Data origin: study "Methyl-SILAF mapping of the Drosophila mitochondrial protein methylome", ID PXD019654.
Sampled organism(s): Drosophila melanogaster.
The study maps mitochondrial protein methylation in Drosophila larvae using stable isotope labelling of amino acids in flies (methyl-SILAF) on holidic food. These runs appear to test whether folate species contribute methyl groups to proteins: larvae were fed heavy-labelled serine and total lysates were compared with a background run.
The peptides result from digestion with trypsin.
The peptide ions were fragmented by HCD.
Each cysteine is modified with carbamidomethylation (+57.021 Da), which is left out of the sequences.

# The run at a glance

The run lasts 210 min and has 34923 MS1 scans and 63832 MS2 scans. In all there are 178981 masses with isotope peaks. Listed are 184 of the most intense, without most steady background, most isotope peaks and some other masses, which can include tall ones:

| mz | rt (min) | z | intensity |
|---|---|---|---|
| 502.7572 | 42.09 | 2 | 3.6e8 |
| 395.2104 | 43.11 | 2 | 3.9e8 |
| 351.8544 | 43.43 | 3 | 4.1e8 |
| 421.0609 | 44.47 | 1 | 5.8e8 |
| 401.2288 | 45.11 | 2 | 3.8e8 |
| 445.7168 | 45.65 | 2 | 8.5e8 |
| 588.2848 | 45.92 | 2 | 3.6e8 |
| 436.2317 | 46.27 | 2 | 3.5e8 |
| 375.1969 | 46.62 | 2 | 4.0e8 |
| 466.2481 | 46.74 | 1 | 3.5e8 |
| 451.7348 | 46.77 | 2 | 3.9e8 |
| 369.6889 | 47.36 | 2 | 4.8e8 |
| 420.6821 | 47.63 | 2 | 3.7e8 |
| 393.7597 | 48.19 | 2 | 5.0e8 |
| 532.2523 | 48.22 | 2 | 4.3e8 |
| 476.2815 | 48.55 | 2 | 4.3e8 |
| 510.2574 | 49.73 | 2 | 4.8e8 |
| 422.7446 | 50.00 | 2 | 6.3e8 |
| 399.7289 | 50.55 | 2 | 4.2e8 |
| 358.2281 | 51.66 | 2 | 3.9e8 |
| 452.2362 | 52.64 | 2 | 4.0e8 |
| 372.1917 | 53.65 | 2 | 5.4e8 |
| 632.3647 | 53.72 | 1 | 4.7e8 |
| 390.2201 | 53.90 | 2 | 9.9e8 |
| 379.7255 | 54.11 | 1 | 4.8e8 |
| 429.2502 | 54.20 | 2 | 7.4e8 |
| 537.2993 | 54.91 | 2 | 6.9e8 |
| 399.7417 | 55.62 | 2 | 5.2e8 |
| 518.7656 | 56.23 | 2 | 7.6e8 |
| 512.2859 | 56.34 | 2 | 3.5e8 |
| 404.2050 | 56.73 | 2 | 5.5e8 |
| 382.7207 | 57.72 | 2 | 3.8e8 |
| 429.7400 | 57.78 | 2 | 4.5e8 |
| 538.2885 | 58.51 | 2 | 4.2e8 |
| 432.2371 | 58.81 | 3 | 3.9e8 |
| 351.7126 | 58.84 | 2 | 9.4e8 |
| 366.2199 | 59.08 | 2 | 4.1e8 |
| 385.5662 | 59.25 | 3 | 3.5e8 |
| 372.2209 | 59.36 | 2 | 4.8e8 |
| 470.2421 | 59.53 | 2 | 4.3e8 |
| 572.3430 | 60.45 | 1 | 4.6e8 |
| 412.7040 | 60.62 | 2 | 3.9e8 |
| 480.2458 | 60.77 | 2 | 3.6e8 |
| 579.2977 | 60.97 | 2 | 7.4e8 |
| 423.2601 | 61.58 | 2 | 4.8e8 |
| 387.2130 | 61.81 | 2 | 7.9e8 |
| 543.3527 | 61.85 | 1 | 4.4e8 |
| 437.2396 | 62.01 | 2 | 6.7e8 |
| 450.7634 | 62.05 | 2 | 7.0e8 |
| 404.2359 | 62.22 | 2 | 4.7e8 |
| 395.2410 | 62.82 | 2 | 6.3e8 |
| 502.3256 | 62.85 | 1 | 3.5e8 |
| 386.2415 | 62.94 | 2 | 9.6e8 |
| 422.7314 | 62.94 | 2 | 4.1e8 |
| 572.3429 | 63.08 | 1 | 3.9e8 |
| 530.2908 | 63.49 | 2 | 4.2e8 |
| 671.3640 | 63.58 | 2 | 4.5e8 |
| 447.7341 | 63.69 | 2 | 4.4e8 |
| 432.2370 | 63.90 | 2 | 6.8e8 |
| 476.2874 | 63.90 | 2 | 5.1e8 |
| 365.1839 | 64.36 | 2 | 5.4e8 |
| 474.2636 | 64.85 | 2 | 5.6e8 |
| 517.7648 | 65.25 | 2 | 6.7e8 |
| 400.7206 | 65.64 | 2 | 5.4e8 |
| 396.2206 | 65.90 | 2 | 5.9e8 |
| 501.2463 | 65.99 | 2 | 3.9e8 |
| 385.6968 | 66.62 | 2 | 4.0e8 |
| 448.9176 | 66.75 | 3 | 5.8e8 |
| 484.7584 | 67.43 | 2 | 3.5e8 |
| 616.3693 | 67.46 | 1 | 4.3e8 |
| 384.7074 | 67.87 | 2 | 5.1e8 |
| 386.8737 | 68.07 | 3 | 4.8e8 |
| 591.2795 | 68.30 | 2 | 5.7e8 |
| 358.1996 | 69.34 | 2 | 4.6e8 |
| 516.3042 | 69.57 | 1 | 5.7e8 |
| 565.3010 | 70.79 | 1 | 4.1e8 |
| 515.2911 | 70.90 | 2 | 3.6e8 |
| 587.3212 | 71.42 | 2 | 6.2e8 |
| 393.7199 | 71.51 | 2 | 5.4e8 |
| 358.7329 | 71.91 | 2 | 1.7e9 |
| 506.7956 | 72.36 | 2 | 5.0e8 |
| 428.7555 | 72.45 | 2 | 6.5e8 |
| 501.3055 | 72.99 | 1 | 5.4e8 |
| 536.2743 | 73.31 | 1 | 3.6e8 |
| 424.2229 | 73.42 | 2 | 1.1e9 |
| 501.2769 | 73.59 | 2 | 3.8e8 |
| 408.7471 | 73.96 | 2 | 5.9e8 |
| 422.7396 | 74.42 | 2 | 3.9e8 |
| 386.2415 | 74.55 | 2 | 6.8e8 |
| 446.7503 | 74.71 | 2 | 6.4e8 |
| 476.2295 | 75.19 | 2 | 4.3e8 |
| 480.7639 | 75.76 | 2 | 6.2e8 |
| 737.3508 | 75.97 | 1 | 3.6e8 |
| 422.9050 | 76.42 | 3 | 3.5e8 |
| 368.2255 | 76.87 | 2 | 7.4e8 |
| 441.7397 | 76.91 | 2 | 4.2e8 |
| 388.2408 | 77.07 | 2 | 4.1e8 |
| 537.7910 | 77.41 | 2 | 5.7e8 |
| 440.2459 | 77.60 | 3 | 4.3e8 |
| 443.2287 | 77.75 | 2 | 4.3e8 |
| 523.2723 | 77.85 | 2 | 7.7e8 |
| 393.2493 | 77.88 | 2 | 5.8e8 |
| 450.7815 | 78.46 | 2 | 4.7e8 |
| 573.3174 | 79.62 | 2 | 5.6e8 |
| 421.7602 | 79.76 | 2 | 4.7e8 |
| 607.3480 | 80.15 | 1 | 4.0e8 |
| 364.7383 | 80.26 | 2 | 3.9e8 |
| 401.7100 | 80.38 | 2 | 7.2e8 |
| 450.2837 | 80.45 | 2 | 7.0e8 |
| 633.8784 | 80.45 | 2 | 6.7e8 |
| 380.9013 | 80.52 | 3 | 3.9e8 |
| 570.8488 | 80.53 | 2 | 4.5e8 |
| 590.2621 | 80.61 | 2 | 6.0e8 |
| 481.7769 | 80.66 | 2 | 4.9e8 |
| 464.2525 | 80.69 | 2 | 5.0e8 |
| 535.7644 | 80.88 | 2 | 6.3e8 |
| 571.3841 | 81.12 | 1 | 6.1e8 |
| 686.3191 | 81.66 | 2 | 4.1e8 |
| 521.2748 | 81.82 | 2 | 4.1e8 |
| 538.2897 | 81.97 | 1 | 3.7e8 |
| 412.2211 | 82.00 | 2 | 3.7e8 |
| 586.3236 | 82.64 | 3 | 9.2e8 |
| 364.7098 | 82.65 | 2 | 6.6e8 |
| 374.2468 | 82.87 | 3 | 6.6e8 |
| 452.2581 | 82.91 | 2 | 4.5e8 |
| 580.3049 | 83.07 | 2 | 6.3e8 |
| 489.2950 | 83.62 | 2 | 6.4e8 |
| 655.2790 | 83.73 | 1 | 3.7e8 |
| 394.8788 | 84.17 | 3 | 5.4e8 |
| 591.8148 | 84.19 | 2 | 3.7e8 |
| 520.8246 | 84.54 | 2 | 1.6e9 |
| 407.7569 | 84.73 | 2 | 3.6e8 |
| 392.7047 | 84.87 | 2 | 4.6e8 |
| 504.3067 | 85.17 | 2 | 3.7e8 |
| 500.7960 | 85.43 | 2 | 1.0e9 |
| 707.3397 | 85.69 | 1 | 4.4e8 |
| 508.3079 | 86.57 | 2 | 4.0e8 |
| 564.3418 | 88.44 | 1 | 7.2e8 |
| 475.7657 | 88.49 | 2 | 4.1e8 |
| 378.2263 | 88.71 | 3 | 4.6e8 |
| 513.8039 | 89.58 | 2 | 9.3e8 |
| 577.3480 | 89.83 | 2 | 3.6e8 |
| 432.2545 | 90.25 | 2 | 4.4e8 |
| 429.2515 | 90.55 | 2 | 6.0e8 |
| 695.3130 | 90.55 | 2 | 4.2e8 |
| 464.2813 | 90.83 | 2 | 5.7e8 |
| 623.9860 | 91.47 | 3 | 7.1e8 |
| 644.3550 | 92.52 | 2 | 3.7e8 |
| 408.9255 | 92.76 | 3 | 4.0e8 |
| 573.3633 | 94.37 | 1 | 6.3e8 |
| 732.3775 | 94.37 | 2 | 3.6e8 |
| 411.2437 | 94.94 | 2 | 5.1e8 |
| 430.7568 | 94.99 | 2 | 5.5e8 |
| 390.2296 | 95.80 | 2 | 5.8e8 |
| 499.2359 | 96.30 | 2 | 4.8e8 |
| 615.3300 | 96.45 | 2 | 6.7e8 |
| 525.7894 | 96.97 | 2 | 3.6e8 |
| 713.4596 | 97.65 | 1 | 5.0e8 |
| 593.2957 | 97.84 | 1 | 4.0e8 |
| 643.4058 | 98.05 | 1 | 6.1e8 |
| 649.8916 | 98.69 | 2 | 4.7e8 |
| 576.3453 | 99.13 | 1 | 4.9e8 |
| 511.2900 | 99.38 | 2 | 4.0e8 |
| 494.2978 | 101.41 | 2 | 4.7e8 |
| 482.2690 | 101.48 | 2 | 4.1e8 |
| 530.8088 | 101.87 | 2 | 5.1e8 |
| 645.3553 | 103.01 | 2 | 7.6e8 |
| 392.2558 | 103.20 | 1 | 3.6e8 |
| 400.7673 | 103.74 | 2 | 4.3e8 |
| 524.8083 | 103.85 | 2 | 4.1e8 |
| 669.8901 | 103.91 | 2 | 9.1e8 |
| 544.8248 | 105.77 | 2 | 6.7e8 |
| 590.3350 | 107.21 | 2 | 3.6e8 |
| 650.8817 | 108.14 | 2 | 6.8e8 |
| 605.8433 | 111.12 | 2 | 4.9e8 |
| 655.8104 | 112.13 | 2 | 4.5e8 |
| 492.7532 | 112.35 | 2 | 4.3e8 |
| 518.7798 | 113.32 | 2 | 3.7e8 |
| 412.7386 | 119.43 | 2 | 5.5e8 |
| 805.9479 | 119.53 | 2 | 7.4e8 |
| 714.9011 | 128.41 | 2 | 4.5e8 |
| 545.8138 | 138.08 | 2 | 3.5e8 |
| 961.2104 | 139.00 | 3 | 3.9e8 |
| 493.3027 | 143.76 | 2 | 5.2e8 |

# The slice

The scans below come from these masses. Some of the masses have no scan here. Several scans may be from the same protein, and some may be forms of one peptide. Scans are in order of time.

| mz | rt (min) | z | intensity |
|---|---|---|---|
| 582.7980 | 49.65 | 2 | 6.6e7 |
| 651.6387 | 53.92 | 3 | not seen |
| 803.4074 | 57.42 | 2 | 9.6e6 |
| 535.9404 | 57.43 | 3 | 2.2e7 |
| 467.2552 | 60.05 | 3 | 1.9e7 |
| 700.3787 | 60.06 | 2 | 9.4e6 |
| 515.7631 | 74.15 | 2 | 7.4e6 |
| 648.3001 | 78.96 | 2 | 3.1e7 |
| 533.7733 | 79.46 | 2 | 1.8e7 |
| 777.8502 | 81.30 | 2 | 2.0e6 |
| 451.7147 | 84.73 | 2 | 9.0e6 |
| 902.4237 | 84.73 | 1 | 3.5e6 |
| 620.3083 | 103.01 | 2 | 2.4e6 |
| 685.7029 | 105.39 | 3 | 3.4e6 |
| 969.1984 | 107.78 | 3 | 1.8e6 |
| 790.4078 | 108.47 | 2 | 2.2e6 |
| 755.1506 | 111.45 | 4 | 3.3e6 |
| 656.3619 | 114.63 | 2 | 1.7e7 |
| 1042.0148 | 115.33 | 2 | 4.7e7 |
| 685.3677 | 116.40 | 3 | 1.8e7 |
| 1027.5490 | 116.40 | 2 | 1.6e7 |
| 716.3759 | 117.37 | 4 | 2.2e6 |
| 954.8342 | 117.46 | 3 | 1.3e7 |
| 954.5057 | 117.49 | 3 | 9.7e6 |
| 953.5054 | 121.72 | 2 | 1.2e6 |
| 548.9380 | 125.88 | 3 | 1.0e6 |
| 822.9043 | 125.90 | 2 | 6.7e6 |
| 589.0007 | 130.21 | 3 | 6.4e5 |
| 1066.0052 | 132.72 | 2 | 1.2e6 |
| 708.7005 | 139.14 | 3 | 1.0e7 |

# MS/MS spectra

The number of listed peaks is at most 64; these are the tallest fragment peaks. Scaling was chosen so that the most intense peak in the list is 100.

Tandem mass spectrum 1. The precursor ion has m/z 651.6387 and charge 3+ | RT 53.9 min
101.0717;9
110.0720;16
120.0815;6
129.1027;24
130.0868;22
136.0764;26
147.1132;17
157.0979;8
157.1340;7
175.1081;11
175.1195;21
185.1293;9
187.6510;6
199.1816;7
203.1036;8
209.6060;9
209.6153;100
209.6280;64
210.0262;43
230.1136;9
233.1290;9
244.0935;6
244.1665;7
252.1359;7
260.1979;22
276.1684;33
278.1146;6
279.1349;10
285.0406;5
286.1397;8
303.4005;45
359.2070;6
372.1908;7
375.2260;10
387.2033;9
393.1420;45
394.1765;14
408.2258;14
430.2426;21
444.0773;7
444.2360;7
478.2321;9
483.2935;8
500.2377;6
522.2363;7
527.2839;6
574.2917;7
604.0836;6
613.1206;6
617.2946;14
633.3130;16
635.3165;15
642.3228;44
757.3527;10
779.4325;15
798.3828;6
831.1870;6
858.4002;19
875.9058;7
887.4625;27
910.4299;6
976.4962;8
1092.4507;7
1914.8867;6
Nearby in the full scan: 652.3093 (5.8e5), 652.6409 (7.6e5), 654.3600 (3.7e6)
First choice: TTTTHGQHYQYLQCSK
Match confidence: 90%
Source protein: Carnitine palmitoyltransferase 2 (CPT2, Q9VZW7)
Matched peaks: 136.0764 Imm-Y | 129.1027 y1-H2O | 130.0868 y1-NH3 | 147.1132 y1 | 110.0720 Imm-H | 635.3165 y5 | 394.1765 y3 | 175.1081 a2 | 101.0717 Imm-Q | 203.1036 b2 | 286.1397 b3-H2O | 875.9058 y14(2+) | 522.2363 y4 | 798.3828 y6

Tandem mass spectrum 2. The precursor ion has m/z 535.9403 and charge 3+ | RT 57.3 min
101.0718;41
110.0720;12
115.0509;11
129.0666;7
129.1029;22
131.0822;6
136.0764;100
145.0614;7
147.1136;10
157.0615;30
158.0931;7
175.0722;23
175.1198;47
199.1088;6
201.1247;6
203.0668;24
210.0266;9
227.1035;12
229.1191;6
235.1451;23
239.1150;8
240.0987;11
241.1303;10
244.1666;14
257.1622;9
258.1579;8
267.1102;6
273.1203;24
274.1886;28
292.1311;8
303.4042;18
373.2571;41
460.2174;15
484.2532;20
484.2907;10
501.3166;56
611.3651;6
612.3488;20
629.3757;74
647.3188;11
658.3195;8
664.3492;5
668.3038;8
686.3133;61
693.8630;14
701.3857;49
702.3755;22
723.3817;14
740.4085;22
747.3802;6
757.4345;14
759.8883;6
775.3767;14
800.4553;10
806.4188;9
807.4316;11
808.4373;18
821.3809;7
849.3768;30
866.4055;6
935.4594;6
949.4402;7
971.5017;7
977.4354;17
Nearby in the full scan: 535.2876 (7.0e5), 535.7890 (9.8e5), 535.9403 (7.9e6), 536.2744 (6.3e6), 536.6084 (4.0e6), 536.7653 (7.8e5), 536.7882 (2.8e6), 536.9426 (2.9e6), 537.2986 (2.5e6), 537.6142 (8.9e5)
First choice: SDTRPEYQQQVVR
Match confidence: 99%
Source protein: a variant or close relative of Carnitine palmitoyltransferase 2 (CPT2, Q9VZW7)
Matched peaks: 136.0764 Imm-Y | 629.3757 y5 | 686.3133 b6 | 501.3166 y4 | 175.1198 y1 | 101.0718 Imm-Q | 373.2571 y3 | 849.3768 b7 | 274.1886 y2 | 203.0668 b2 | 175.0722 a2 | 702.3755 y11(2+) | 740.4085 y6-NH3 | 484.2532 TRPE internal | 612.3488 y5-NH3 | 977.4354 b8 | 460.2174 b4 | 757.4345 y6 | 693.8630 y11-NH3(2+) | 227.1035 PE internal | 484.2907 y4-NH3 | 257.1622 y2-NH3 | 668.3038 b6-H2O | 292.1311 YQ internal | 658.3195 a6 | 258.1579 TR internal | 821.3809 a7 | 949.4402 a8 | 158.0931 y1-NH3 | 759.8883 y12(2+) | 199.1088 PE-CO internal

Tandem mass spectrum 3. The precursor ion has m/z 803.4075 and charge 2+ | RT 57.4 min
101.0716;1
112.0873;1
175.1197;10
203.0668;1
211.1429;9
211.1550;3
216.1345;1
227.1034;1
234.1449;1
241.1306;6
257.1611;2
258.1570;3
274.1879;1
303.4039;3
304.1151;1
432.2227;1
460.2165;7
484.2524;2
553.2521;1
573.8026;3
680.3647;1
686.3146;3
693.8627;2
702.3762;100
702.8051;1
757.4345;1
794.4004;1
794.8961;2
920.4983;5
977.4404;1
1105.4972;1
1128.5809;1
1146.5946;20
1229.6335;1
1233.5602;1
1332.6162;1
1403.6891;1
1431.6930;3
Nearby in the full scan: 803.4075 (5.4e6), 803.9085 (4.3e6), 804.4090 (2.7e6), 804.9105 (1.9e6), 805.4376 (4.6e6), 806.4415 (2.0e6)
The same neutral mass as scan 2, in a different charge state and at about the same time. Recurring here: scan 2's b2, b4, b6, b8, y1, y2, y6 and y11(2+).
First choice: SDTRPEYQQQVVR
Match confidence: 99%
Source protein: a variant or close relative of Carnitine palmitoyltransferase 2 (CPT2, Q9VZW7)
Matched peaks: 702.3762 y11(2+) | 1146.5946 y9 | 175.1197 y1 | 460.2165 b4 | 920.4983 y7 | 686.3146 b6 | 573.8026 y9(2+) | 1431.6930 b12 | 258.1570 TR internal | 794.8961 p-NH3(2+) | 257.1611 y2-NH3 | 484.2524 TRPE internal | 693.8627 y11-NH3(2+) | 274.1879 y2 | 1105.4972 b9 | 101.0716 Imm-Q | 112.0873 Imm-R-NH3 | 1233.5602 b10 | 1403.6891 a12 | 227.1034 PE internal | 553.2521 b9(2+) | 757.4345 y6 | 977.4404 b8 | 1332.6162 b11 | 203.0668 b2 | 432.2227 a4 | 1128.5809 y9-H2O | 794.4004 p-H2O(2+) | 304.1151 b3

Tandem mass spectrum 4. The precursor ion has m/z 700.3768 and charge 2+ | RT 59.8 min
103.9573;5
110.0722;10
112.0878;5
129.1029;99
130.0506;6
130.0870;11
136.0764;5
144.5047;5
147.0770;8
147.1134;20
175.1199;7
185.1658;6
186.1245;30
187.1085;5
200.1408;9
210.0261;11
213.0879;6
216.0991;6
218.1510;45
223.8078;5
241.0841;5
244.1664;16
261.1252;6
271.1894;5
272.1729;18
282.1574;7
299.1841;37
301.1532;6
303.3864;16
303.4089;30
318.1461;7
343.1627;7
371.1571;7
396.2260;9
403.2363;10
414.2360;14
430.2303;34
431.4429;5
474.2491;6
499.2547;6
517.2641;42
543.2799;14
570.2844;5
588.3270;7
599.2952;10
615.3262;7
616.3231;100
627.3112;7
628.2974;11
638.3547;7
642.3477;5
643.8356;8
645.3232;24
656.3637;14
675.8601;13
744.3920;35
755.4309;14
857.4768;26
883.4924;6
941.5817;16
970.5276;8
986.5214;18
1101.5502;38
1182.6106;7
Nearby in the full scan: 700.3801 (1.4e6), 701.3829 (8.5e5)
First choice: IGKDELVQSPDAK
Match confidence: 99%
Source protein: Carnitine palmitoyltransferase 2 (CPT2, Q9VZW7)
Matched peaks: 129.1029 y1-H2O | 218.1510 y2 | 517.2641 y5 | 1101.5502 y10 | 744.3920 y7 | 430.2303 y4 | 186.1245 GK internal | 857.4768 y8 | 645.3232 y6 | 147.1134 y1 | 986.5214 y9 | 543.2799 b5 | 414.2360 b4 | 755.4309 b7 | 656.3637 b6 | 628.2974 y6-NH3 | 130.0870 y1-NH3 | 200.1408 y2-H2O | 396.2260 b4-H2O | 643.8356 y12(2+) | 970.5276 b9 | 371.1571 SPDA internal | 638.3547 b6-H2O | 615.3262 y11(2+) | 1182.6106 b11 | 216.0991 QS internal | 499.2547 y5-H2O | 213.0879 PD internal | 301.1532 GKD internal | 883.4924 b8

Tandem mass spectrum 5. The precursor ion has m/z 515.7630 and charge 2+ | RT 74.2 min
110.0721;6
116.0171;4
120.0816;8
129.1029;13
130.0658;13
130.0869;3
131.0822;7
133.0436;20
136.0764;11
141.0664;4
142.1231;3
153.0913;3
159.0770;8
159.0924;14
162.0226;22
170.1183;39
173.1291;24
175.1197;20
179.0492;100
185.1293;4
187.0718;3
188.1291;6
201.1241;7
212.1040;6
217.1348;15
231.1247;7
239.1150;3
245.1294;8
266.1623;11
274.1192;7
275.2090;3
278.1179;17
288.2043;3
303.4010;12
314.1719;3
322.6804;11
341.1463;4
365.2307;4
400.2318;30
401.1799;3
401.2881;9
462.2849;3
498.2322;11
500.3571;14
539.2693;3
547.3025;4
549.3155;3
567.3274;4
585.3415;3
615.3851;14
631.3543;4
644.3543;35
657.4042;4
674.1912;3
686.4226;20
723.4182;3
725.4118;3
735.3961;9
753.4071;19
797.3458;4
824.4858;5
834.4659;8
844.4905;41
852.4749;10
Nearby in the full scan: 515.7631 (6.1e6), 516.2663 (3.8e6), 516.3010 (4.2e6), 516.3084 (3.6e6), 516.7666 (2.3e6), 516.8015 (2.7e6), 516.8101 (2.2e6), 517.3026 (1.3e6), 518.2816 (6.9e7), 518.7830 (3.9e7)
First choice: KHTLSWVC
Match confidence: 95%
Source protein: Succinate dehydrogenase [ubiquinone] flavoprotein subunit, mitochondrial (SdhA, Q94523)
Matched peaks: 179.0492 y1 | 133.0436 Imm-C(cam) | 753.4071 b6 | 278.1179 y2 | 159.0924 Imm-W | 266.1623 b2 | 852.4749 b7 | 735.3961 b6-H2O | 834.4659 b7-H2O | 110.0721 Imm-H | 824.4858 a7 | 567.3274 b5 | 462.2849 b4-H2O | 725.4118 a6 | 549.3155 b5-H2O

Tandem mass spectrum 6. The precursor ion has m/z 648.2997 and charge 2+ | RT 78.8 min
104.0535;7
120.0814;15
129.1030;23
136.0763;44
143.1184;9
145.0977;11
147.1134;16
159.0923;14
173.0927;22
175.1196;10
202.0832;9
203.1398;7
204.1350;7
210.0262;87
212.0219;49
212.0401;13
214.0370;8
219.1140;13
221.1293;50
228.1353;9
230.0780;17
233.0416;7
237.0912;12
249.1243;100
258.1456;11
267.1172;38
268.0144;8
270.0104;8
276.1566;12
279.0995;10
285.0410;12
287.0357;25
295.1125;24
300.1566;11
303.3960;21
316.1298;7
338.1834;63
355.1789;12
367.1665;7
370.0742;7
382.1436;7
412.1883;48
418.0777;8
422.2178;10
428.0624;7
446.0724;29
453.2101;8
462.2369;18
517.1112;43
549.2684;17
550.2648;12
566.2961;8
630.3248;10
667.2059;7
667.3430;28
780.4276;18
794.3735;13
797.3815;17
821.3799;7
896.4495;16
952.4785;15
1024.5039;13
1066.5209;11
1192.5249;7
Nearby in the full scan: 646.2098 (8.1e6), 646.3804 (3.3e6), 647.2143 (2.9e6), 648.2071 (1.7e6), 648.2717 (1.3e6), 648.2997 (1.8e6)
First choice: NDNGDITLDYR
Match confidence: 99%
Source protein: Succinate dehydrogenase [ubiquinone] flavoprotein subunit, mitochondrial (SdhA, Q94523)
Matched peaks: 338.1834 y2 | 136.0763 Imm-Y | 667.3430 y5 | 780.4276 y6 | 549.2684 y4-NH3 | 230.0780 b2 | 952.4785 y8 | 1066.5209 y9 | 175.1196 y1 | 202.0832 a2 | 566.2961 y4 | 453.2101 y3 | 316.1298 a3

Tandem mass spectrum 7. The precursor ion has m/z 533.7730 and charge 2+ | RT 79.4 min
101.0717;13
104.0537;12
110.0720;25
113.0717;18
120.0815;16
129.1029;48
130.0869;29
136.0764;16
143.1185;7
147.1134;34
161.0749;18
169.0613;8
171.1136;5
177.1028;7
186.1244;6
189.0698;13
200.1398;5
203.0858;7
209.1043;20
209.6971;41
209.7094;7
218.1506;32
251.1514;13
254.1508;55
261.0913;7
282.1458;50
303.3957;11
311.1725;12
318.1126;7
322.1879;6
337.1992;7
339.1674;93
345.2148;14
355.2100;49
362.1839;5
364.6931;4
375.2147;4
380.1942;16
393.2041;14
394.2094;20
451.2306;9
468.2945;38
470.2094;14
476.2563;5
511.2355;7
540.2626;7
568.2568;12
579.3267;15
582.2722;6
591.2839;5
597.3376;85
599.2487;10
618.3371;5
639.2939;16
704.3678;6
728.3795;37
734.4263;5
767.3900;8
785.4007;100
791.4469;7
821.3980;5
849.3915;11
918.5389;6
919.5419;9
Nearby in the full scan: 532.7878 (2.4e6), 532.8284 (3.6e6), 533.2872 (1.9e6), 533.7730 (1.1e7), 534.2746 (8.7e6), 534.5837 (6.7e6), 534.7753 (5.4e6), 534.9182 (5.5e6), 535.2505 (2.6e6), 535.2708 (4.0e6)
First choice: [Gln->pyro-Glu]-QGIGMELHAK
Match confidence: 99%
Source protein: Carnitine palmitoyltransferase 2 (CPT2, Q9VZW7)
Matched peaks: 785.4007 y7 | 339.1674 b4 | 597.3376 y5 | 254.1508 a3 | 282.1458 b3 | 355.2100 y3 | 129.1029 y1-H2O | 468.2945 y4 | 728.3795 y6 | 147.1134 y1 | 218.1506 y2 | 130.0869 y1-NH3 | 110.0720 Imm-H | 209.1043 HA internal | 161.0749 GM-CO internal | 380.1942 ELH internal | 579.3267 y5-H2O | 393.2041 y7(2+) | 470.2094 b5 | 101.0717 Imm-Q | 251.1514 LH internal | 189.0698 GM internal | 311.1725 a4 | 104.0537 Imm-M | 849.3915 b8 | 599.2487 b6 | 451.2306 ELHA internal | 767.3900 y7-H2O | 169.0613 b2 | 318.1126 GME internal | 143.1185 GI-CO internal | 337.1992 y3-H2O | 261.0913 ME internal | 511.2355 MELH internal | 322.1879 LHA internal | 362.1839 ELH-H2O internal | 171.1136 GI internal | 200.1398 y2-H2O | 821.3980 a8 | 364.6931 y6(2+)

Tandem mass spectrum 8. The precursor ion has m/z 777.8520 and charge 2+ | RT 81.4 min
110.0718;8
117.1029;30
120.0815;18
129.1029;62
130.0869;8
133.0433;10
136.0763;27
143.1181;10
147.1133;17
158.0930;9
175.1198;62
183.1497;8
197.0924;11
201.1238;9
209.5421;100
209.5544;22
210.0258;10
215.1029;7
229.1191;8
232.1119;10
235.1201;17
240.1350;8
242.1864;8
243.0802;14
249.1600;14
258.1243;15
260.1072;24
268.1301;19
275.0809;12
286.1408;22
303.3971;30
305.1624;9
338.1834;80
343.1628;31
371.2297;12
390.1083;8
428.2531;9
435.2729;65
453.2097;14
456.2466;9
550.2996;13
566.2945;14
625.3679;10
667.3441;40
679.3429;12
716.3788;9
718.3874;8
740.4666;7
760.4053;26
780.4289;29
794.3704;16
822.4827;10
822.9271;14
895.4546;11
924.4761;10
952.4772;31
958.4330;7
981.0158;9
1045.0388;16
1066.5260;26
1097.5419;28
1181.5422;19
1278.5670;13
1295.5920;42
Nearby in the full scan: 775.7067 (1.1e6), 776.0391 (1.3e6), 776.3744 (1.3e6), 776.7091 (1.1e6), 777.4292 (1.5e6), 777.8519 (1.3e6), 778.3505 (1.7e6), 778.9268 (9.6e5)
Compared with scan 6, the neutral mass is about 259.10 Da heavier. Recurring here: that scan's y1, y2, y3, y4, y5, y6, y8 and y9.
First choice: VCNDNGDITLDYR
Match confidence: 99%
Source protein: Succinate dehydrogenase [ubiquinone] flavoprotein subunit, mitochondrial (SdhA, Q94523)
Matched peaks: 338.1834 y2 | 175.1198 y1 | 1295.5920 y11 | 667.3441 y5 | 952.4772 y8 | 780.4289 y6 | 136.0763 Imm-Y | 1066.5260 y9 | 260.1072 b2 | 286.1408 GDI internal | 1181.5422 y10 | 453.2097 y3 | 566.2945 y4 | 1278.5670 y11-NH3 | 895.4546 y7 | 133.0433 Imm-C(cam) | 232.1119 a2 | 158.0930 y1-NH3 | 390.1083 CND internal

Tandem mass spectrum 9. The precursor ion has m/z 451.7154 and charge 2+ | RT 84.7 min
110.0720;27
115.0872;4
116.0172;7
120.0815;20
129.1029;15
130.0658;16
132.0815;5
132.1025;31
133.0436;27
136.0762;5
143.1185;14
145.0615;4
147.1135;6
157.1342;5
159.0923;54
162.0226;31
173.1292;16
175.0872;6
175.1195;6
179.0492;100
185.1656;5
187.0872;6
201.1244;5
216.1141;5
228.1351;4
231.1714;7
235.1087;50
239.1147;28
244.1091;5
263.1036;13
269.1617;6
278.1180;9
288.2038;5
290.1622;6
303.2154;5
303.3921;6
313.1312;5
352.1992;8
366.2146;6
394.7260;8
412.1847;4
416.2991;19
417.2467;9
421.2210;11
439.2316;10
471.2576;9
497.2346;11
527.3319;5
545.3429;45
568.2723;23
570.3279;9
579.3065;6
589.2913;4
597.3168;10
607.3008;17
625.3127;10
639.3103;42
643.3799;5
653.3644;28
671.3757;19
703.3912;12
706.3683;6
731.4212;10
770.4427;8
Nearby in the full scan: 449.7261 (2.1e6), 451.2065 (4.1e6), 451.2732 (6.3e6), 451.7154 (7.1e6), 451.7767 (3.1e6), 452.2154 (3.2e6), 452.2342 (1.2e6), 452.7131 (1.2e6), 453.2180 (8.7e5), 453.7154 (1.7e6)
Compared with scan 5, the neutral mass is about 128.10 Da lighter. The peaks in common include that scan's y1 and y2. Moved by the same mass: that scan's b5 to 439.2316 (b4 here), b6 to 625.3127 (b5 here).
First choice: HTLSWVC
Match confidence: 95%
Source protein: Succinate dehydrogenase [ubiquinone] flavoprotein subunit, mitochondrial (SdhA, Q94523)
Matched peaks: 179.0492 y1 | 159.0923 Imm-W | 239.1147 b2 | 133.0436 Imm-C(cam) | 110.0720 Imm-H | 607.3008 b5-H2O | 421.2210 b4-H2O | 597.3168 a5 | 625.3127 b5 | 439.2316 b4 | 278.1180 y2 | 352.1992 b3 | 706.3683 b6-H2O

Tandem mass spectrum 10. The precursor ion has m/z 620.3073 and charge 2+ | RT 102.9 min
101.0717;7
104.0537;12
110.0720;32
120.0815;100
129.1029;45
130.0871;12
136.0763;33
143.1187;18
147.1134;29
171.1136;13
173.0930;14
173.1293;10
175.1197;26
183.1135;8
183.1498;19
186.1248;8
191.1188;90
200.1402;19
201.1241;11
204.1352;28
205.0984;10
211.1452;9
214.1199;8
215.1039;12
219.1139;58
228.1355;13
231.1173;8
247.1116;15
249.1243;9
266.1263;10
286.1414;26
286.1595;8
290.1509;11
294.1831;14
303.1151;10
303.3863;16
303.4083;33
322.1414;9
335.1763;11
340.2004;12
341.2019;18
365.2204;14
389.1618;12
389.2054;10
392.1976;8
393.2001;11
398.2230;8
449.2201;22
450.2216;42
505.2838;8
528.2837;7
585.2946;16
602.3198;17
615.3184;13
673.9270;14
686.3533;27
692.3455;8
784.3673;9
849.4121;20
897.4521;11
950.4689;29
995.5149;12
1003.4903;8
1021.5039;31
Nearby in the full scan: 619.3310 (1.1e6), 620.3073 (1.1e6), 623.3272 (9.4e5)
First choice: AFATYASYAFK
Match confidence: 99%
Source protein: Carnitine palmitoyltransferase 2 (CPT2, Q9VZW7)
Matched peaks: 120.0815 Imm-F | 191.1188 a2 | 219.1139 b2 | 129.1029 y1-H2O | 136.0763 Imm-Y | 1021.5039 y9 | 147.1134 y1 | 950.4689 y8 | 686.3533 y6 | 849.4121 y7 | 365.2204 y3 | 173.0930 AT internal | 294.1831 y2 | 615.3184 y5 | 130.0871 y1-NH3 | 290.1509 b3 | 322.1414 YAS internal | 1003.4903 y9-H2O | 528.2837 y4

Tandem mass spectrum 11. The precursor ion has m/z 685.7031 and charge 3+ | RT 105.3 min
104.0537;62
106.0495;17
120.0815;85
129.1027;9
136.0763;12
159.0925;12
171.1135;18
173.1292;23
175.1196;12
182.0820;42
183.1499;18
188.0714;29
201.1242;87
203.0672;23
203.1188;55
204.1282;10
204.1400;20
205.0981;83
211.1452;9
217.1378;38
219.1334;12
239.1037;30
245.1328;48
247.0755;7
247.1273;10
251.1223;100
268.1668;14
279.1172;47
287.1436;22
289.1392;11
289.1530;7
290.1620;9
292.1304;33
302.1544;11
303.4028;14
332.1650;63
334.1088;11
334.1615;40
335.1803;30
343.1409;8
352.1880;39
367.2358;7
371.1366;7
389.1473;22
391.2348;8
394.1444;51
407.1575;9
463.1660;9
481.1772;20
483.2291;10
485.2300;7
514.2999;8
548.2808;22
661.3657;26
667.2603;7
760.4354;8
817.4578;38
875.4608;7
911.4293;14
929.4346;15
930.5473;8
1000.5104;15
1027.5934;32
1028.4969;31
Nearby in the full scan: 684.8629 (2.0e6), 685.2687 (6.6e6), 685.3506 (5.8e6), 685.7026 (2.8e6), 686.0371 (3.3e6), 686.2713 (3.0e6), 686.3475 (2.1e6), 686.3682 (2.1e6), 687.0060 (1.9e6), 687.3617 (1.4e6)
First choice: LDADREAASVPLGVLTSGQR
Match confidence: 90%
Source protein: Carnitine palmitoyltransferase 2 (CPT2, Q9VZW7)
Matched peaks: 201.1242 a2 | 817.4578 y8 | 1027.5934 y10 | 1028.4969 b10 | 661.3657 y6 | 548.2808 y5 | 1000.5104 a10 | 929.4346 b9 | 911.4293 b9-H2O | 175.1196 y1 | 930.5473 y9 | 760.4354 y7 | 514.2999 y10(2+)

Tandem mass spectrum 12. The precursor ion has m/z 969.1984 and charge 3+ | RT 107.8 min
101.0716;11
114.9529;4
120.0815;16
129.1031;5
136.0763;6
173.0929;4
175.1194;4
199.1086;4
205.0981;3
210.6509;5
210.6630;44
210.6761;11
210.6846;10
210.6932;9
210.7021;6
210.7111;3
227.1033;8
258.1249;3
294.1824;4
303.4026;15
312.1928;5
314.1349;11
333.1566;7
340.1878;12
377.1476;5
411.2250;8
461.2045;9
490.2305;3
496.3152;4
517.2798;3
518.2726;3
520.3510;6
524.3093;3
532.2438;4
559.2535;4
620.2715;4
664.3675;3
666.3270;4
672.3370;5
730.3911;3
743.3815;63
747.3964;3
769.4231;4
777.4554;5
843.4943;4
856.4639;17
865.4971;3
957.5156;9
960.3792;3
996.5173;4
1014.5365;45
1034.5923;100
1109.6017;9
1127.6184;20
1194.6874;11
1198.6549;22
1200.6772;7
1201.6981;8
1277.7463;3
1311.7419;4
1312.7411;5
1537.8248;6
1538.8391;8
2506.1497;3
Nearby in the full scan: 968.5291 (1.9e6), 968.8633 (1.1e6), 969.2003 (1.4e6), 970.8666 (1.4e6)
First choice: KPANEPIAN[Deamidated]QISSQINKLIPGAGMQRK selected as M+1
Match confidence: 20%
Competing matches: KPAN[Deamidated]EPIANQISSQINKLIPGAGMQRK selected as M+1 - 10%; KPANEPIANQ[Deamidated]ISSQINKLIPGAGMQRK selected as M+1 - 10%
Source protein: LD12755p (l(3)L1231, Q9VFH4), if the peptide is right
Matched peaks for the first candidate: 101.0716 Imm-Q | 957.5156 y9 | 411.2250 b8(2+) | 777.4554 y14(2+) | 1312.7411 y12 | 747.3964 y7

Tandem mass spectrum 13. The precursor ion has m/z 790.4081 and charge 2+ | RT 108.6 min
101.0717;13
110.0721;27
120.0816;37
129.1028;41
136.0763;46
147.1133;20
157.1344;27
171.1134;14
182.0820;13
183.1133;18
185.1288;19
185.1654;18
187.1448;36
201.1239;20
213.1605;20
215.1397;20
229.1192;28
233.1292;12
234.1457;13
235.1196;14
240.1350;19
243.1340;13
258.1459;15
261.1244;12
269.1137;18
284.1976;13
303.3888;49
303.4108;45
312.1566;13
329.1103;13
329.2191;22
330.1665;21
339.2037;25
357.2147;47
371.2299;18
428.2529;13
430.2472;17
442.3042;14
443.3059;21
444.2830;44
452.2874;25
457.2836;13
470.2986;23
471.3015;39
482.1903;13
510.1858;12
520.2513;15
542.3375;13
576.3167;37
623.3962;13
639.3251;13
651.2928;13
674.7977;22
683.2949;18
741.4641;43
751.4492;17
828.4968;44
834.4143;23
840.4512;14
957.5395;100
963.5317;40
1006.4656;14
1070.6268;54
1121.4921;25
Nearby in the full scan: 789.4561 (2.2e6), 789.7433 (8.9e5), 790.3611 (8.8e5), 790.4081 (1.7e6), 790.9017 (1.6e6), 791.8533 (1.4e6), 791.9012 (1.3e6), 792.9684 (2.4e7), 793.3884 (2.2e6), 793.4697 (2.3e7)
First choice: DSSGYIESPSVILGR
Match confidence: 90%
Source protein: Carnitine palmitoyltransferase 2 (CPT2, Q9VZW7)
Matched peaks: 957.5395 y9 | 1070.6268 y10 | 136.0763 Imm-Y | 828.4968 y8 | 741.4641 y7 | 330.1665 IES internal | 329.1103 b4-H2O | 312.1566 IES-H2O internal | 482.1903 a5 | 284.1976 ILG internal | 510.1858 b5

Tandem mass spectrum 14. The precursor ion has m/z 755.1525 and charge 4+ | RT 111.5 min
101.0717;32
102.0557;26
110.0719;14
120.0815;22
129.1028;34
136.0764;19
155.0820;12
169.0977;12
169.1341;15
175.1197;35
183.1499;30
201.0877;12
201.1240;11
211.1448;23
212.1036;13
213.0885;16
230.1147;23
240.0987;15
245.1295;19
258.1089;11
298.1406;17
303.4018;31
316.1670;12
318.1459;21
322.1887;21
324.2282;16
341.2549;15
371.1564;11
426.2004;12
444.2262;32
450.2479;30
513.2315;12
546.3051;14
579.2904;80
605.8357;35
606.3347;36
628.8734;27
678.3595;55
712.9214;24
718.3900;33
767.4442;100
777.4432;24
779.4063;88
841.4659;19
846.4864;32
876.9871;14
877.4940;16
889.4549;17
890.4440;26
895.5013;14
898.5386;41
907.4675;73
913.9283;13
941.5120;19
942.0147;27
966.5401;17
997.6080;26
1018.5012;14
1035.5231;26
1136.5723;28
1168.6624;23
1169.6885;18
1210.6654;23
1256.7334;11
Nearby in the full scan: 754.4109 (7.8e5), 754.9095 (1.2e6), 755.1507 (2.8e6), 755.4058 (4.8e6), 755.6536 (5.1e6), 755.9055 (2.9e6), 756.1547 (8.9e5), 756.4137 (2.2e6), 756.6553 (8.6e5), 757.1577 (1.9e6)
First choice: RFLEATKPLLSPAEQAETQQTVEQFR
Match confidence: 99%
Source protein: Carnitine palmitoyltransferase 2 (CPT2, Q9VZW7) (or a close relative)
Matched peaks: 779.4063 y6 | 579.2904 y4 | 907.4675 y7 | 678.3595 y5 | 175.1197 y1 | 718.3900 b6 | 846.4864 b7 | 101.0717 Imm-Q | 450.2479 y3 | 183.1499 PL-CO internal | 1136.5723 y9 | 942.0147 b17(2+) M+1 | 628.8734 b11(2+) | 890.4440 y7-NH3 | 1035.5231 y8 | 102.0557 Imm-E | 712.9214 b13(2+) | 777.4432 b14(2+) | 230.1147 TQ internal | 211.1448 PL internal | 120.0815 Imm-F | 322.1887 y2 | 941.5120 b17(2+) | 841.4659 b15(2+) | 298.1406 PAE internal | 889.4549 y7-H2O | 877.4940 b16(2+) M+1 | 324.2282 PLL internal | 240.0987 EQ-H2O internal | 1018.5012 y8-NH3 | 546.3051 b4 | 876.9871 b16(2+) | 212.1036 TQ-H2O internal | 426.2004 PAEQ internal | 201.0877 EA internal | 169.0977 PA internal | 201.1240 LS internal | 258.1089 EQ internal | 1256.7334 b11

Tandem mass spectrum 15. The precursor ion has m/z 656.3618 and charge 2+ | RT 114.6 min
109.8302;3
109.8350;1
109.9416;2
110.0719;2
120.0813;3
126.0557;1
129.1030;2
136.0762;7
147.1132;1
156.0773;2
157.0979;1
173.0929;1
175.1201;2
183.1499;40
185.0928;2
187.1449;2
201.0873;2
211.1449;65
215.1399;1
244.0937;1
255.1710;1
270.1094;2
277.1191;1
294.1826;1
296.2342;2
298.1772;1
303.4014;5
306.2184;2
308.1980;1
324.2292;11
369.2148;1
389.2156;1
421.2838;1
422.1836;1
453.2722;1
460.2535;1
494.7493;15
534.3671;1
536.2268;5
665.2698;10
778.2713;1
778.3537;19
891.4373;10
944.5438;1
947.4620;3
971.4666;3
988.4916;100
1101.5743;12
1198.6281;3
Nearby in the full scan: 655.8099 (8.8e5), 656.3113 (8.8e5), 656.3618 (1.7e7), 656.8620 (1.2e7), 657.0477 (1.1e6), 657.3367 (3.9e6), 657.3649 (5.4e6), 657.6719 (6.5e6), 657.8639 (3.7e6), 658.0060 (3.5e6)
First choice: LPIPLLENSCR
Match confidence: 99%
Source protein: Carnitine palmitoyltransferase 2 (CPT2, Q9VZW7)
Matched peaks: 988.4916 y8 | 211.1449 b2 | 183.1499 a2 | 778.3537 y6 | 494.7493 y8(2+) | 1101.5743 y9 | 324.2292 b3 | 665.2698 y5 | 891.4373 y7 | 536.2268 y4 | 971.4666 y8-NH3 | 1198.6281 y10 | 175.1201 y1 | 306.2184 b3-H2O | 296.2342 a3 | 453.2722 PLLE internal | 421.2838 b4 | 244.0937 EN internal | 422.1836 y3 | 308.1980 PIP internal | 534.3671 b5

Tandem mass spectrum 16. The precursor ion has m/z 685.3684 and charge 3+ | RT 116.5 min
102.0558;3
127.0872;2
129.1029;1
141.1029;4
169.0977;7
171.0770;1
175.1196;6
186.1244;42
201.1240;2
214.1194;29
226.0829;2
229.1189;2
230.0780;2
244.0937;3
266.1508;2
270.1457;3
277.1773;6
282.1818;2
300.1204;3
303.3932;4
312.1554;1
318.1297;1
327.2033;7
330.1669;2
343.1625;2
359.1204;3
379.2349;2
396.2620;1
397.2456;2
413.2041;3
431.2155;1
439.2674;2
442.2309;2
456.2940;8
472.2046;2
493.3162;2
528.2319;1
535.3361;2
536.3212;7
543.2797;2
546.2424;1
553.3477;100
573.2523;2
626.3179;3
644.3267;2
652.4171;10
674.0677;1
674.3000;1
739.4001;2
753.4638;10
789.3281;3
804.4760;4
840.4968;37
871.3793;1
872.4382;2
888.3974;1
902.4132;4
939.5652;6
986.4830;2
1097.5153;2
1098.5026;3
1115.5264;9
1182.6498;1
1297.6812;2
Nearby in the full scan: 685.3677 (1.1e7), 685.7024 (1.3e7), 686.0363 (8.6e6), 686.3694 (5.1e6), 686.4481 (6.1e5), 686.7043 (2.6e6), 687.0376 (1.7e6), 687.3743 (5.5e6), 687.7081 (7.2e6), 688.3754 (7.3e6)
First choice: NVIDTTLDNEVSTVPPAIR
Match confidence: 99%
Source protein: Succinate dehydrogenase [ubiquinone] flavoprotein subunit, mitochondrial (SdhA, Q94523)
Matched peaks: 553.3477 y5 | 186.1244 a2 | 840.4968 y8 | 214.1194 b2 | 753.4638 y7 | 652.4171 y6 | 1115.5264 b10 | 456.2940 y4 | 327.2033 b3 | 536.3212 y5-NH3 | 169.0977 PA internal | 277.1773 y5(2+) | 939.5652 y9 | 175.1196 y1 | 141.1029 PA-CO internal | 626.3179 b6-H2O | 102.0558 Imm-E | 359.1204 DNE internal | 244.0937 NE internal | 300.1204 DTT-H2O internal | 1098.5026 b10-NH3 | 543.2797 b5 | 230.0780 DN internal | 644.3267 b6 | 872.4382 b8 | 739.4001 b7-H2O | 343.1625 LDN internal | 439.2674 y4-NH3 | 330.1669 IDT internal | 1097.5153 b10-H2O | 442.2309 b4 | 379.2349 PPAI internal | 229.1189 ID internal | 282.1818 PAI internal | 226.0829 NE-H2O internal | 1297.6812 y12 | 986.4830 b9 | 472.2046 LDNE internal | 201.1240 TV internal | 266.1508 PPA internal | 312.1554 IDT-H2O internal | 318.1297 DTT internal | 1182.6498 y11 | 431.2155 IDTT internal

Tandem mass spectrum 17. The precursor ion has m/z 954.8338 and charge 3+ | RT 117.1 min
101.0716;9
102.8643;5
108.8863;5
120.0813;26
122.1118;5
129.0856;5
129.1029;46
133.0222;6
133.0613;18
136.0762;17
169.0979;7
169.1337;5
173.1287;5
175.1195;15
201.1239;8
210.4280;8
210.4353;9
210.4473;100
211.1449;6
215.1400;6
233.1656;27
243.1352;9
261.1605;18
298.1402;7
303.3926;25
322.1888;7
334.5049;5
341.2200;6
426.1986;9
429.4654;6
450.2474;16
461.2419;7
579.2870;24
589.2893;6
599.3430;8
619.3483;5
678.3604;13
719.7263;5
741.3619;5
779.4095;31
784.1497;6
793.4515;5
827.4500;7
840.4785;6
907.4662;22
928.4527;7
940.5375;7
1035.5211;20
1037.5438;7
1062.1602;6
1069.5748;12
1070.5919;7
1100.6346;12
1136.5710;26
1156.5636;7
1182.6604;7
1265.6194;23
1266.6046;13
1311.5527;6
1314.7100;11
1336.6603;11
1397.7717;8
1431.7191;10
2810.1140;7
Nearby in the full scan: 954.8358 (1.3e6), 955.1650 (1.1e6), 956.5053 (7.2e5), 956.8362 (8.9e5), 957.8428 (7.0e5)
First choice: FLEATKPLLSPAEQAETQQTVEQFR selected as M+1
Match confidence: 99%
Source protein: Carnitine palmitoyltransferase 2 (CPT2, Q9VZW7) (or a close relative)
Matched peaks: 779.4095 y6 | 233.1656 a2 | 1136.5710 y9 | 120.0813 Imm-F | 579.2870 y4 | 1265.6194 y10 | 907.4662 y7 | 1035.5211 y8 | 261.1605 b2 | 450.2474 y3 | 175.1195 y1 | 678.3604 y5 | 1100.6346 b10 | 1336.6603 y11 | 101.0716 Imm-Q | 426.1986 PAEQ internal | 1397.7717 b13 | 599.3430 b11(2+) | 298.1402 PAE internal | 461.2419 b4 | 322.1888 y2

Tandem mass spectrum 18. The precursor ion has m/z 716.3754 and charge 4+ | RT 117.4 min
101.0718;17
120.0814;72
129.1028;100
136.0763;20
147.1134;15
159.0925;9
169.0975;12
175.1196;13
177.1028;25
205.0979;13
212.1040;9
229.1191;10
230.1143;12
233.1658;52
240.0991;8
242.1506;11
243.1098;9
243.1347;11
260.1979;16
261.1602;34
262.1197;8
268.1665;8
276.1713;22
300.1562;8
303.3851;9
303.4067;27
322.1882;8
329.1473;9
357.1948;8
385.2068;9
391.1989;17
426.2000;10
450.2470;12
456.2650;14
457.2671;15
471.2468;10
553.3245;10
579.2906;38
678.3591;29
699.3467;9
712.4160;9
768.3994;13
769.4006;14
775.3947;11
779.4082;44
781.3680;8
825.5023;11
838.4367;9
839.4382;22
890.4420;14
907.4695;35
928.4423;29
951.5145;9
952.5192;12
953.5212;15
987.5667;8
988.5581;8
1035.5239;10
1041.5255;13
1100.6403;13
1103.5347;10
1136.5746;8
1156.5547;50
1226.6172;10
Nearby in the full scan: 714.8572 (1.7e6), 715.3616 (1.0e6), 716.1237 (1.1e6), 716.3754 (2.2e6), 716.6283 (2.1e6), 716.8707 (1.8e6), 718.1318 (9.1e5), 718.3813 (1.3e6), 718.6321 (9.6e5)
First choice: FLEATKPLLSPAEQAETQQTVEQFR selected as M+1
Match confidence: 90%
Source protein: Carnitine palmitoyltransferase 2 (CPT2, Q9VZW7) (or a close relative)
Matched peaks: 120.0814 Imm-F | 233.1658 a2 | 779.4082 y6 | 579.2906 y4 | 907.4695 y7 | 261.1602 b2 | 678.3591 y5 | 101.0718 Imm-Q | 890.4420 y7-NH3 | 1100.6403 b10 | 175.1196 y1 | 450.2470 y3 | 1035.5239 y8 | 426.2000 PAEQ internal | 329.1473 AEQ internal | 1136.5746 y9 | 322.1882 y2

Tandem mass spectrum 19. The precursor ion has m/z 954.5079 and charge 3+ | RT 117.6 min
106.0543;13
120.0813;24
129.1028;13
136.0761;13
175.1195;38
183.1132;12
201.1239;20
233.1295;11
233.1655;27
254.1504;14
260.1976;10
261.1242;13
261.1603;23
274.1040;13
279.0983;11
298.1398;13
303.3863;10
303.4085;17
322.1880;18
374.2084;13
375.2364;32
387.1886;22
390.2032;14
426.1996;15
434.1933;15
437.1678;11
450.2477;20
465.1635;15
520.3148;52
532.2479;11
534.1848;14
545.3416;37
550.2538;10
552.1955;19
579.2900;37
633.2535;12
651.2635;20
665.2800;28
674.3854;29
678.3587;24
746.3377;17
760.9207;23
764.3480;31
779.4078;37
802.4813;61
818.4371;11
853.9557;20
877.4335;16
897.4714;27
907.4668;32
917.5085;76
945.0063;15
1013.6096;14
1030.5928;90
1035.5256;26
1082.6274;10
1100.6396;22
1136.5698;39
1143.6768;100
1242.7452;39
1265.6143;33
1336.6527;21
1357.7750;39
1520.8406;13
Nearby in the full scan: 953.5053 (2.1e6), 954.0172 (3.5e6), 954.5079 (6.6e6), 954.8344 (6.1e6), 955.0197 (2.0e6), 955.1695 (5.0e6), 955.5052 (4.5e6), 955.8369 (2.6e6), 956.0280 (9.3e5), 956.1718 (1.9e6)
Relative to scan 14, the neutral mass is about 156.08 Da lighter. Recurring here: scan 14's y2, y3, y4, y5, y6, y7, y8 and y9. Moved by the same mass: that scan's b11 to 1100.6396 (b10 here).
First choice: FLEATKPLLSPAEQAETQQTVEQFR
Match confidence: 90%
Source protein: Carnitine palmitoyltransferase 2 (CPT2, Q9VZW7) (or a close relative)
Matched peaks: 1136.5698 y9 | 175.1195 y1 | 779.4078 y6 | 579.2900 y4 | 1265.6143 y10 | 907.4668 y7 | 233.1655 a2 | 1035.5256 y8 | 120.0813 Imm-F | 678.3587 y5 | 261.1603 b2 | 1100.6396 b10 | 1336.6527 y11 | 450.2477 y3 | 322.1880 y2 | 426.1996 PAEQ internal | 1013.6096 b9 | 390.2032 b3 | 298.1398 PAE internal | 1082.6274 b10-H2O

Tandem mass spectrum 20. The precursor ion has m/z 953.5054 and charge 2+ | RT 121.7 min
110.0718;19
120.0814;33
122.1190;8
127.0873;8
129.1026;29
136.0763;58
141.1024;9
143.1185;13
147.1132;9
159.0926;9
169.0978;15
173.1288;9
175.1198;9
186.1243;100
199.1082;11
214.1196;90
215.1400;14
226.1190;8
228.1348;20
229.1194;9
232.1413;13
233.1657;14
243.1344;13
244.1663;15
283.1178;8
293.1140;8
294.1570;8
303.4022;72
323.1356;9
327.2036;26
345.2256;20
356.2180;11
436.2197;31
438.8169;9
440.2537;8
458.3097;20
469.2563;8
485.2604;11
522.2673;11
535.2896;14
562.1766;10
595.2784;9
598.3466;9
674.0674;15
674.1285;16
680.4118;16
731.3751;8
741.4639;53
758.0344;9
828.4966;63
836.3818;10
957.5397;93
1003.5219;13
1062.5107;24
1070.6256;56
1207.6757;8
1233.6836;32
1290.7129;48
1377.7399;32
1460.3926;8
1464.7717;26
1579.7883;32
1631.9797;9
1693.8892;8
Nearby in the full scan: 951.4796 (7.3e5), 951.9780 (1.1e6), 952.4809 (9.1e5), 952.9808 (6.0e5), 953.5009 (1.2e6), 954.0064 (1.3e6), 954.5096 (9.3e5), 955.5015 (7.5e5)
Against scan 13, this peptide measures about 326.19 Da heavier. Recurring here: scan 13's y7, y8, y9 and y10. Moved by the same mass: scan 13's b5 to 836.3818 (b8 here).
First choice: NVLDSSGYIESPSVILGR
Match confidence: 99%
Source protein: Carnitine palmitoyltransferase 2 (CPT2, Q9VZW7)
Matched peaks: 186.1243 a2 | 957.5397 y9 | 214.1196 b2 | 828.4966 y8 | 136.0763 Imm-Y | 1070.6256 y10 | 741.4639 y7 | 1290.7129 y12 | 1377.7399 y13 | 1233.6836 y11 | 1579.7883 y15 | 1464.7717 y14 | 327.2036 b3 | 345.2256 y3 | 458.3097 y4 | 215.1400 IE-CO internal | 243.1344 IE internal | 232.1413 y2 | 836.3818 b8 | 175.1198 y1 | 229.1194 LD internal

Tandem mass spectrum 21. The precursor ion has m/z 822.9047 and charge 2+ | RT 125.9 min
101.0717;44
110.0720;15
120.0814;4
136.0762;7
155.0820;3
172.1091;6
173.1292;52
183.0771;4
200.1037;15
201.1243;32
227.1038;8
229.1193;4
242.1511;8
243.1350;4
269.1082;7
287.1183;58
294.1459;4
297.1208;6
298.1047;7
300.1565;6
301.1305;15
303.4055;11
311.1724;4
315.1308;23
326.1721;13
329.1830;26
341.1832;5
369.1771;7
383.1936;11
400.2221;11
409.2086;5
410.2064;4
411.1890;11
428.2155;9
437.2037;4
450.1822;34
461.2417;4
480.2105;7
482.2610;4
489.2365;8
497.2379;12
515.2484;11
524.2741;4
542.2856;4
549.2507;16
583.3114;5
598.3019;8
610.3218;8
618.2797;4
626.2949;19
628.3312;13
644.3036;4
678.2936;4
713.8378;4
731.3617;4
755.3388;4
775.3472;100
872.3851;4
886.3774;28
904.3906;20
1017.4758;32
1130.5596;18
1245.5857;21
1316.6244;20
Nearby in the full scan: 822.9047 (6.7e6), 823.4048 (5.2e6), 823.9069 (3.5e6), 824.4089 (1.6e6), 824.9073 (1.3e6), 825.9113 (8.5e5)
First choice: SLQADLLEPEVYHM
Match confidence: 99%
Source protein: Carnitine palmitoyltransferase 2 (CPT2, Q9VZW7)
Matched peaks: 775.3472 y6 | 287.1183 y2 | 173.1292 a2 | 101.0717 Imm-Q | 450.1822 y3 | 1017.4758 y8 | 201.1243 b2 | 886.3774 y7-H2O | 329.1830 b3 | 315.1308 QAD internal | 1245.5857 y10 | 904.3906 y7 | 1316.6244 y11 | 626.2949 PEVYH internal | 1130.5596 y9 | 549.2507 y4 | 200.1037 QA internal | 301.1305 YH internal | 110.0720 Imm-H | 326.1721 PEV internal | 628.3312 b6 | 497.2379 b5-H2O | 383.1936 b4-NH3 | 515.2484 b5 | 400.2221 b4 | 428.2155 LQAD internal | 227.1038 EP internal | 489.2365 PEVY internal | 242.1511 LQ internal | 610.3218 b6-H2O | 269.1082 y2-H2O | 136.0762 Imm-Y | 172.1091 QA-CO internal | 300.1565 ADL internal | 311.1724 b3-H2O | 243.1350 LE internal | 678.2936 y5 | 229.1193 DL internal | 713.8378 y12-H2O(2+)

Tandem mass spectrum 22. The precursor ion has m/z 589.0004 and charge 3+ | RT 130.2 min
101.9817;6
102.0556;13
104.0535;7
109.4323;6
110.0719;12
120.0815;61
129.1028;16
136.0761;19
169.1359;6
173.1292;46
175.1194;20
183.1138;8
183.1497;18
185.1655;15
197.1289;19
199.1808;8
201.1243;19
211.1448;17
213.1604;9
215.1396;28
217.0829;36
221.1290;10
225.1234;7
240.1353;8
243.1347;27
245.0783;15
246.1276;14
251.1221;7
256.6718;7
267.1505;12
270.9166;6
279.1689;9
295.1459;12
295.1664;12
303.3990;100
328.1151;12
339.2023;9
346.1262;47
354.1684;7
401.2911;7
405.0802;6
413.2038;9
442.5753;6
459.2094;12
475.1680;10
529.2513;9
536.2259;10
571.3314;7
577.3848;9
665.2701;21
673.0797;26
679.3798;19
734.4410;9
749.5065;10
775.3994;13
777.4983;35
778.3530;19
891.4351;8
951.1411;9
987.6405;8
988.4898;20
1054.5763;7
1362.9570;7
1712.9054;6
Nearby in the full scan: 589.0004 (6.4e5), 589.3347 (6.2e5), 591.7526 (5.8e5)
Against scan 15, this peptide measures about 453.27 Da heavier. Recurring here: scan 15's y1, y4, y5, y6, y7 and y8. Shifted by that mass: scan 15's b3 to 777.4983 (b7 here), b5 to 987.6405 (b9 here).
First choice: SLPRLPIPLLENSCR
Match confidence: 99%
Source protein: Carnitine palmitoyltransferase 2 (CPT2, Q9VZW7)
Matched peaks: 173.1292 a2 | 777.4983 b7 | 665.2701 y5 | 988.4898 y8 | 175.1194 y1 | 201.1243 b2 | 778.3530 y6 | 102.0556 Imm-E | 536.2259 y4 | 749.5065 a7 | 577.3848 PRLPI internal | 987.6405 b9 | 891.4351 y7 | 183.1138 b2-H2O

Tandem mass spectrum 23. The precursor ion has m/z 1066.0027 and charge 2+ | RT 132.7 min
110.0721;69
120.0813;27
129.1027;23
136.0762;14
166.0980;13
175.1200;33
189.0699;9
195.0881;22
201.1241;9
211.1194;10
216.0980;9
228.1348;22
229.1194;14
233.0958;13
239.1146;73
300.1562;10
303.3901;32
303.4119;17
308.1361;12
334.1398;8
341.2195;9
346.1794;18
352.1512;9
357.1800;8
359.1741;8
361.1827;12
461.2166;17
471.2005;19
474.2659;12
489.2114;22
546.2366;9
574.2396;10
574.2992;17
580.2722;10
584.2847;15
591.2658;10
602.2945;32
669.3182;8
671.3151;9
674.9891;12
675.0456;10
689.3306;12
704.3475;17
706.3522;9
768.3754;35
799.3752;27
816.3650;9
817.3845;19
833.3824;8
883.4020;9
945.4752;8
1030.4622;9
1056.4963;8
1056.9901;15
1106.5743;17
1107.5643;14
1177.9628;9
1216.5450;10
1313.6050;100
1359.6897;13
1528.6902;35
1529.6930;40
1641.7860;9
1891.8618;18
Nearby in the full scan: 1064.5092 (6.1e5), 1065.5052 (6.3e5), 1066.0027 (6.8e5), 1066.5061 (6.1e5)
First choice: HTSYISQPWFDMYLADR selected as M+1
Match confidence: 99%
Source protein: Carnitine palmitoyltransferase 2 (CPT2, Q9VZW7)
Matched peaks: 1313.6050 y10 | 239.1146 b2 | 110.0721 Imm-H | 1529.6930 y12 M+1 | 768.3754 y6 | 1528.6902 y12 | 175.1200 y1 | 602.2945 b5 | 120.0813 Imm-F | 799.3752 b7-H2O | 489.2114 b4 | 817.3845 b7 | 471.2005 b4-H2O | 1891.8618 y15 | 461.2166 a4 | 574.2992 a5 | 1056.9901 p-NH3(2+) | 584.2847 b5-H2O | 136.0762 Imm-Y | 689.3306 b6 | 308.1361 b3-H2O | 474.2659 y4 | 361.1827 y3 | 211.1194 a2 | 1216.5450 y9 | 300.1562 LAD internal | 546.2366 PWFD internal | 1641.7860 y13 | 201.1241 IS internal | 671.3151 b6-H2O | 1030.4622 y8 | 352.1512 TSY internal | 216.0980 SQ internal | 883.4020 y7 | 334.1398 TSY-H2O internal | 1056.4963 p-H2O(2+)

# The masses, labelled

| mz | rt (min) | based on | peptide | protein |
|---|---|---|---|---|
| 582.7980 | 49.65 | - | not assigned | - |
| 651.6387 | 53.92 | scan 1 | TTTTHGQHYQYLQCSK | CPT2 |
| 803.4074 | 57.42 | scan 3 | SDTRPEYQQQVVR | a variant or close relative of CPT2 |
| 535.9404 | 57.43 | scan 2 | SDTRPEYQQQVVR | a variant or close relative of CPT2 |
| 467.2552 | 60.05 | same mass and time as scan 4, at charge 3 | IGKDELVQSPDAK | CPT2 |
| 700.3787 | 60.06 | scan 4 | IGKDELVQSPDAK | CPT2 |
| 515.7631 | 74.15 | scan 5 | KHTLSWVC | SdhA |
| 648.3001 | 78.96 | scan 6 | NDNGDITLDYR | SdhA |
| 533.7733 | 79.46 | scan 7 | [Gln->pyro-Glu]-QGIGMELHAK | CPT2 |
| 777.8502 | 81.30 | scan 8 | VCNDNGDITLDYR | SdhA |
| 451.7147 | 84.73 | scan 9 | HTLSWVC | SdhA |
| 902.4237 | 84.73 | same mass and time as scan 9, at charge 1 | HTLSWVC | SdhA |
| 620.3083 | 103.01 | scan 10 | AFATYASYAFK | CPT2 |
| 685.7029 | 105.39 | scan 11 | LDADREAASVPLGVLTSGQR | CPT2 |
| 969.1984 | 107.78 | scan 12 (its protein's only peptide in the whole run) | KPANEPIAN[Deamidated]QISSQINKLIPGAGMQRK selected as M+1 (only a guess) | LD12755p (Q9VFH4), if the peptide is right (rests on one peptide) |
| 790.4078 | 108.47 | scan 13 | DSSGYIESPSVILGR | CPT2 |
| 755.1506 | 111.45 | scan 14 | RFLEATKPLLSPAEQAETQQTVEQFR | CPT2 (or a close relative) |
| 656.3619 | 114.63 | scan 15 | LPIPLLENSCR | CPT2 |
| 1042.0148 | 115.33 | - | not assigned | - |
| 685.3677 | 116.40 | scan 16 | NVIDTTLDNEVSTVPPAIR | SdhA |
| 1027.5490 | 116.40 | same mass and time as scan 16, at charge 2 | NVIDTTLDNEVSTVPPAIR | SdhA |
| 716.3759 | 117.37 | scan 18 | FLEATKPLLSPAEQAETQQTVEQFR selected as M+1 | CPT2 (or a close relative) |
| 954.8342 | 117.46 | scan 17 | FLEATKPLLSPAEQAETQQTVEQFR selected as M+1 | CPT2 (or a close relative) |
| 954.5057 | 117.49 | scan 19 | FLEATKPLLSPAEQAETQQTVEQFR | CPT2 (or a close relative) |
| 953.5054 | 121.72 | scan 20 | NVLDSSGYIESPSVILGR | CPT2 |
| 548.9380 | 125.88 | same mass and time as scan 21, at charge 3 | SLQADLLEPEVYHM | CPT2 |
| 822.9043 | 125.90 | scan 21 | SLQADLLEPEVYHM | CPT2 |
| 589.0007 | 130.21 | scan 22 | SLPRLPIPLLENSCR | CPT2 |
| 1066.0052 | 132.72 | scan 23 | HTSYISQPWFDMYLADR selected as M+1 | CPT2 |
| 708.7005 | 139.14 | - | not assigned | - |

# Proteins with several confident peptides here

- Scans 1, 2, 3, 4, 7, 10, 11, 13, 14, 15, 17, 18, 19, 20, 21, 22 and 23: 14 peptides of Carnitine palmitoyltransferase 2 (CPT2, Q9VZW7) or of its close relatives.
- Scans 5, 6, 8, 9 and 16: 5 peptides of Succinate dehydrogenase [ubiquinone] flavoprotein subunit, mitochondrial (SdhA, Q94523). These scans cover residues 622-659 of its 661 residues.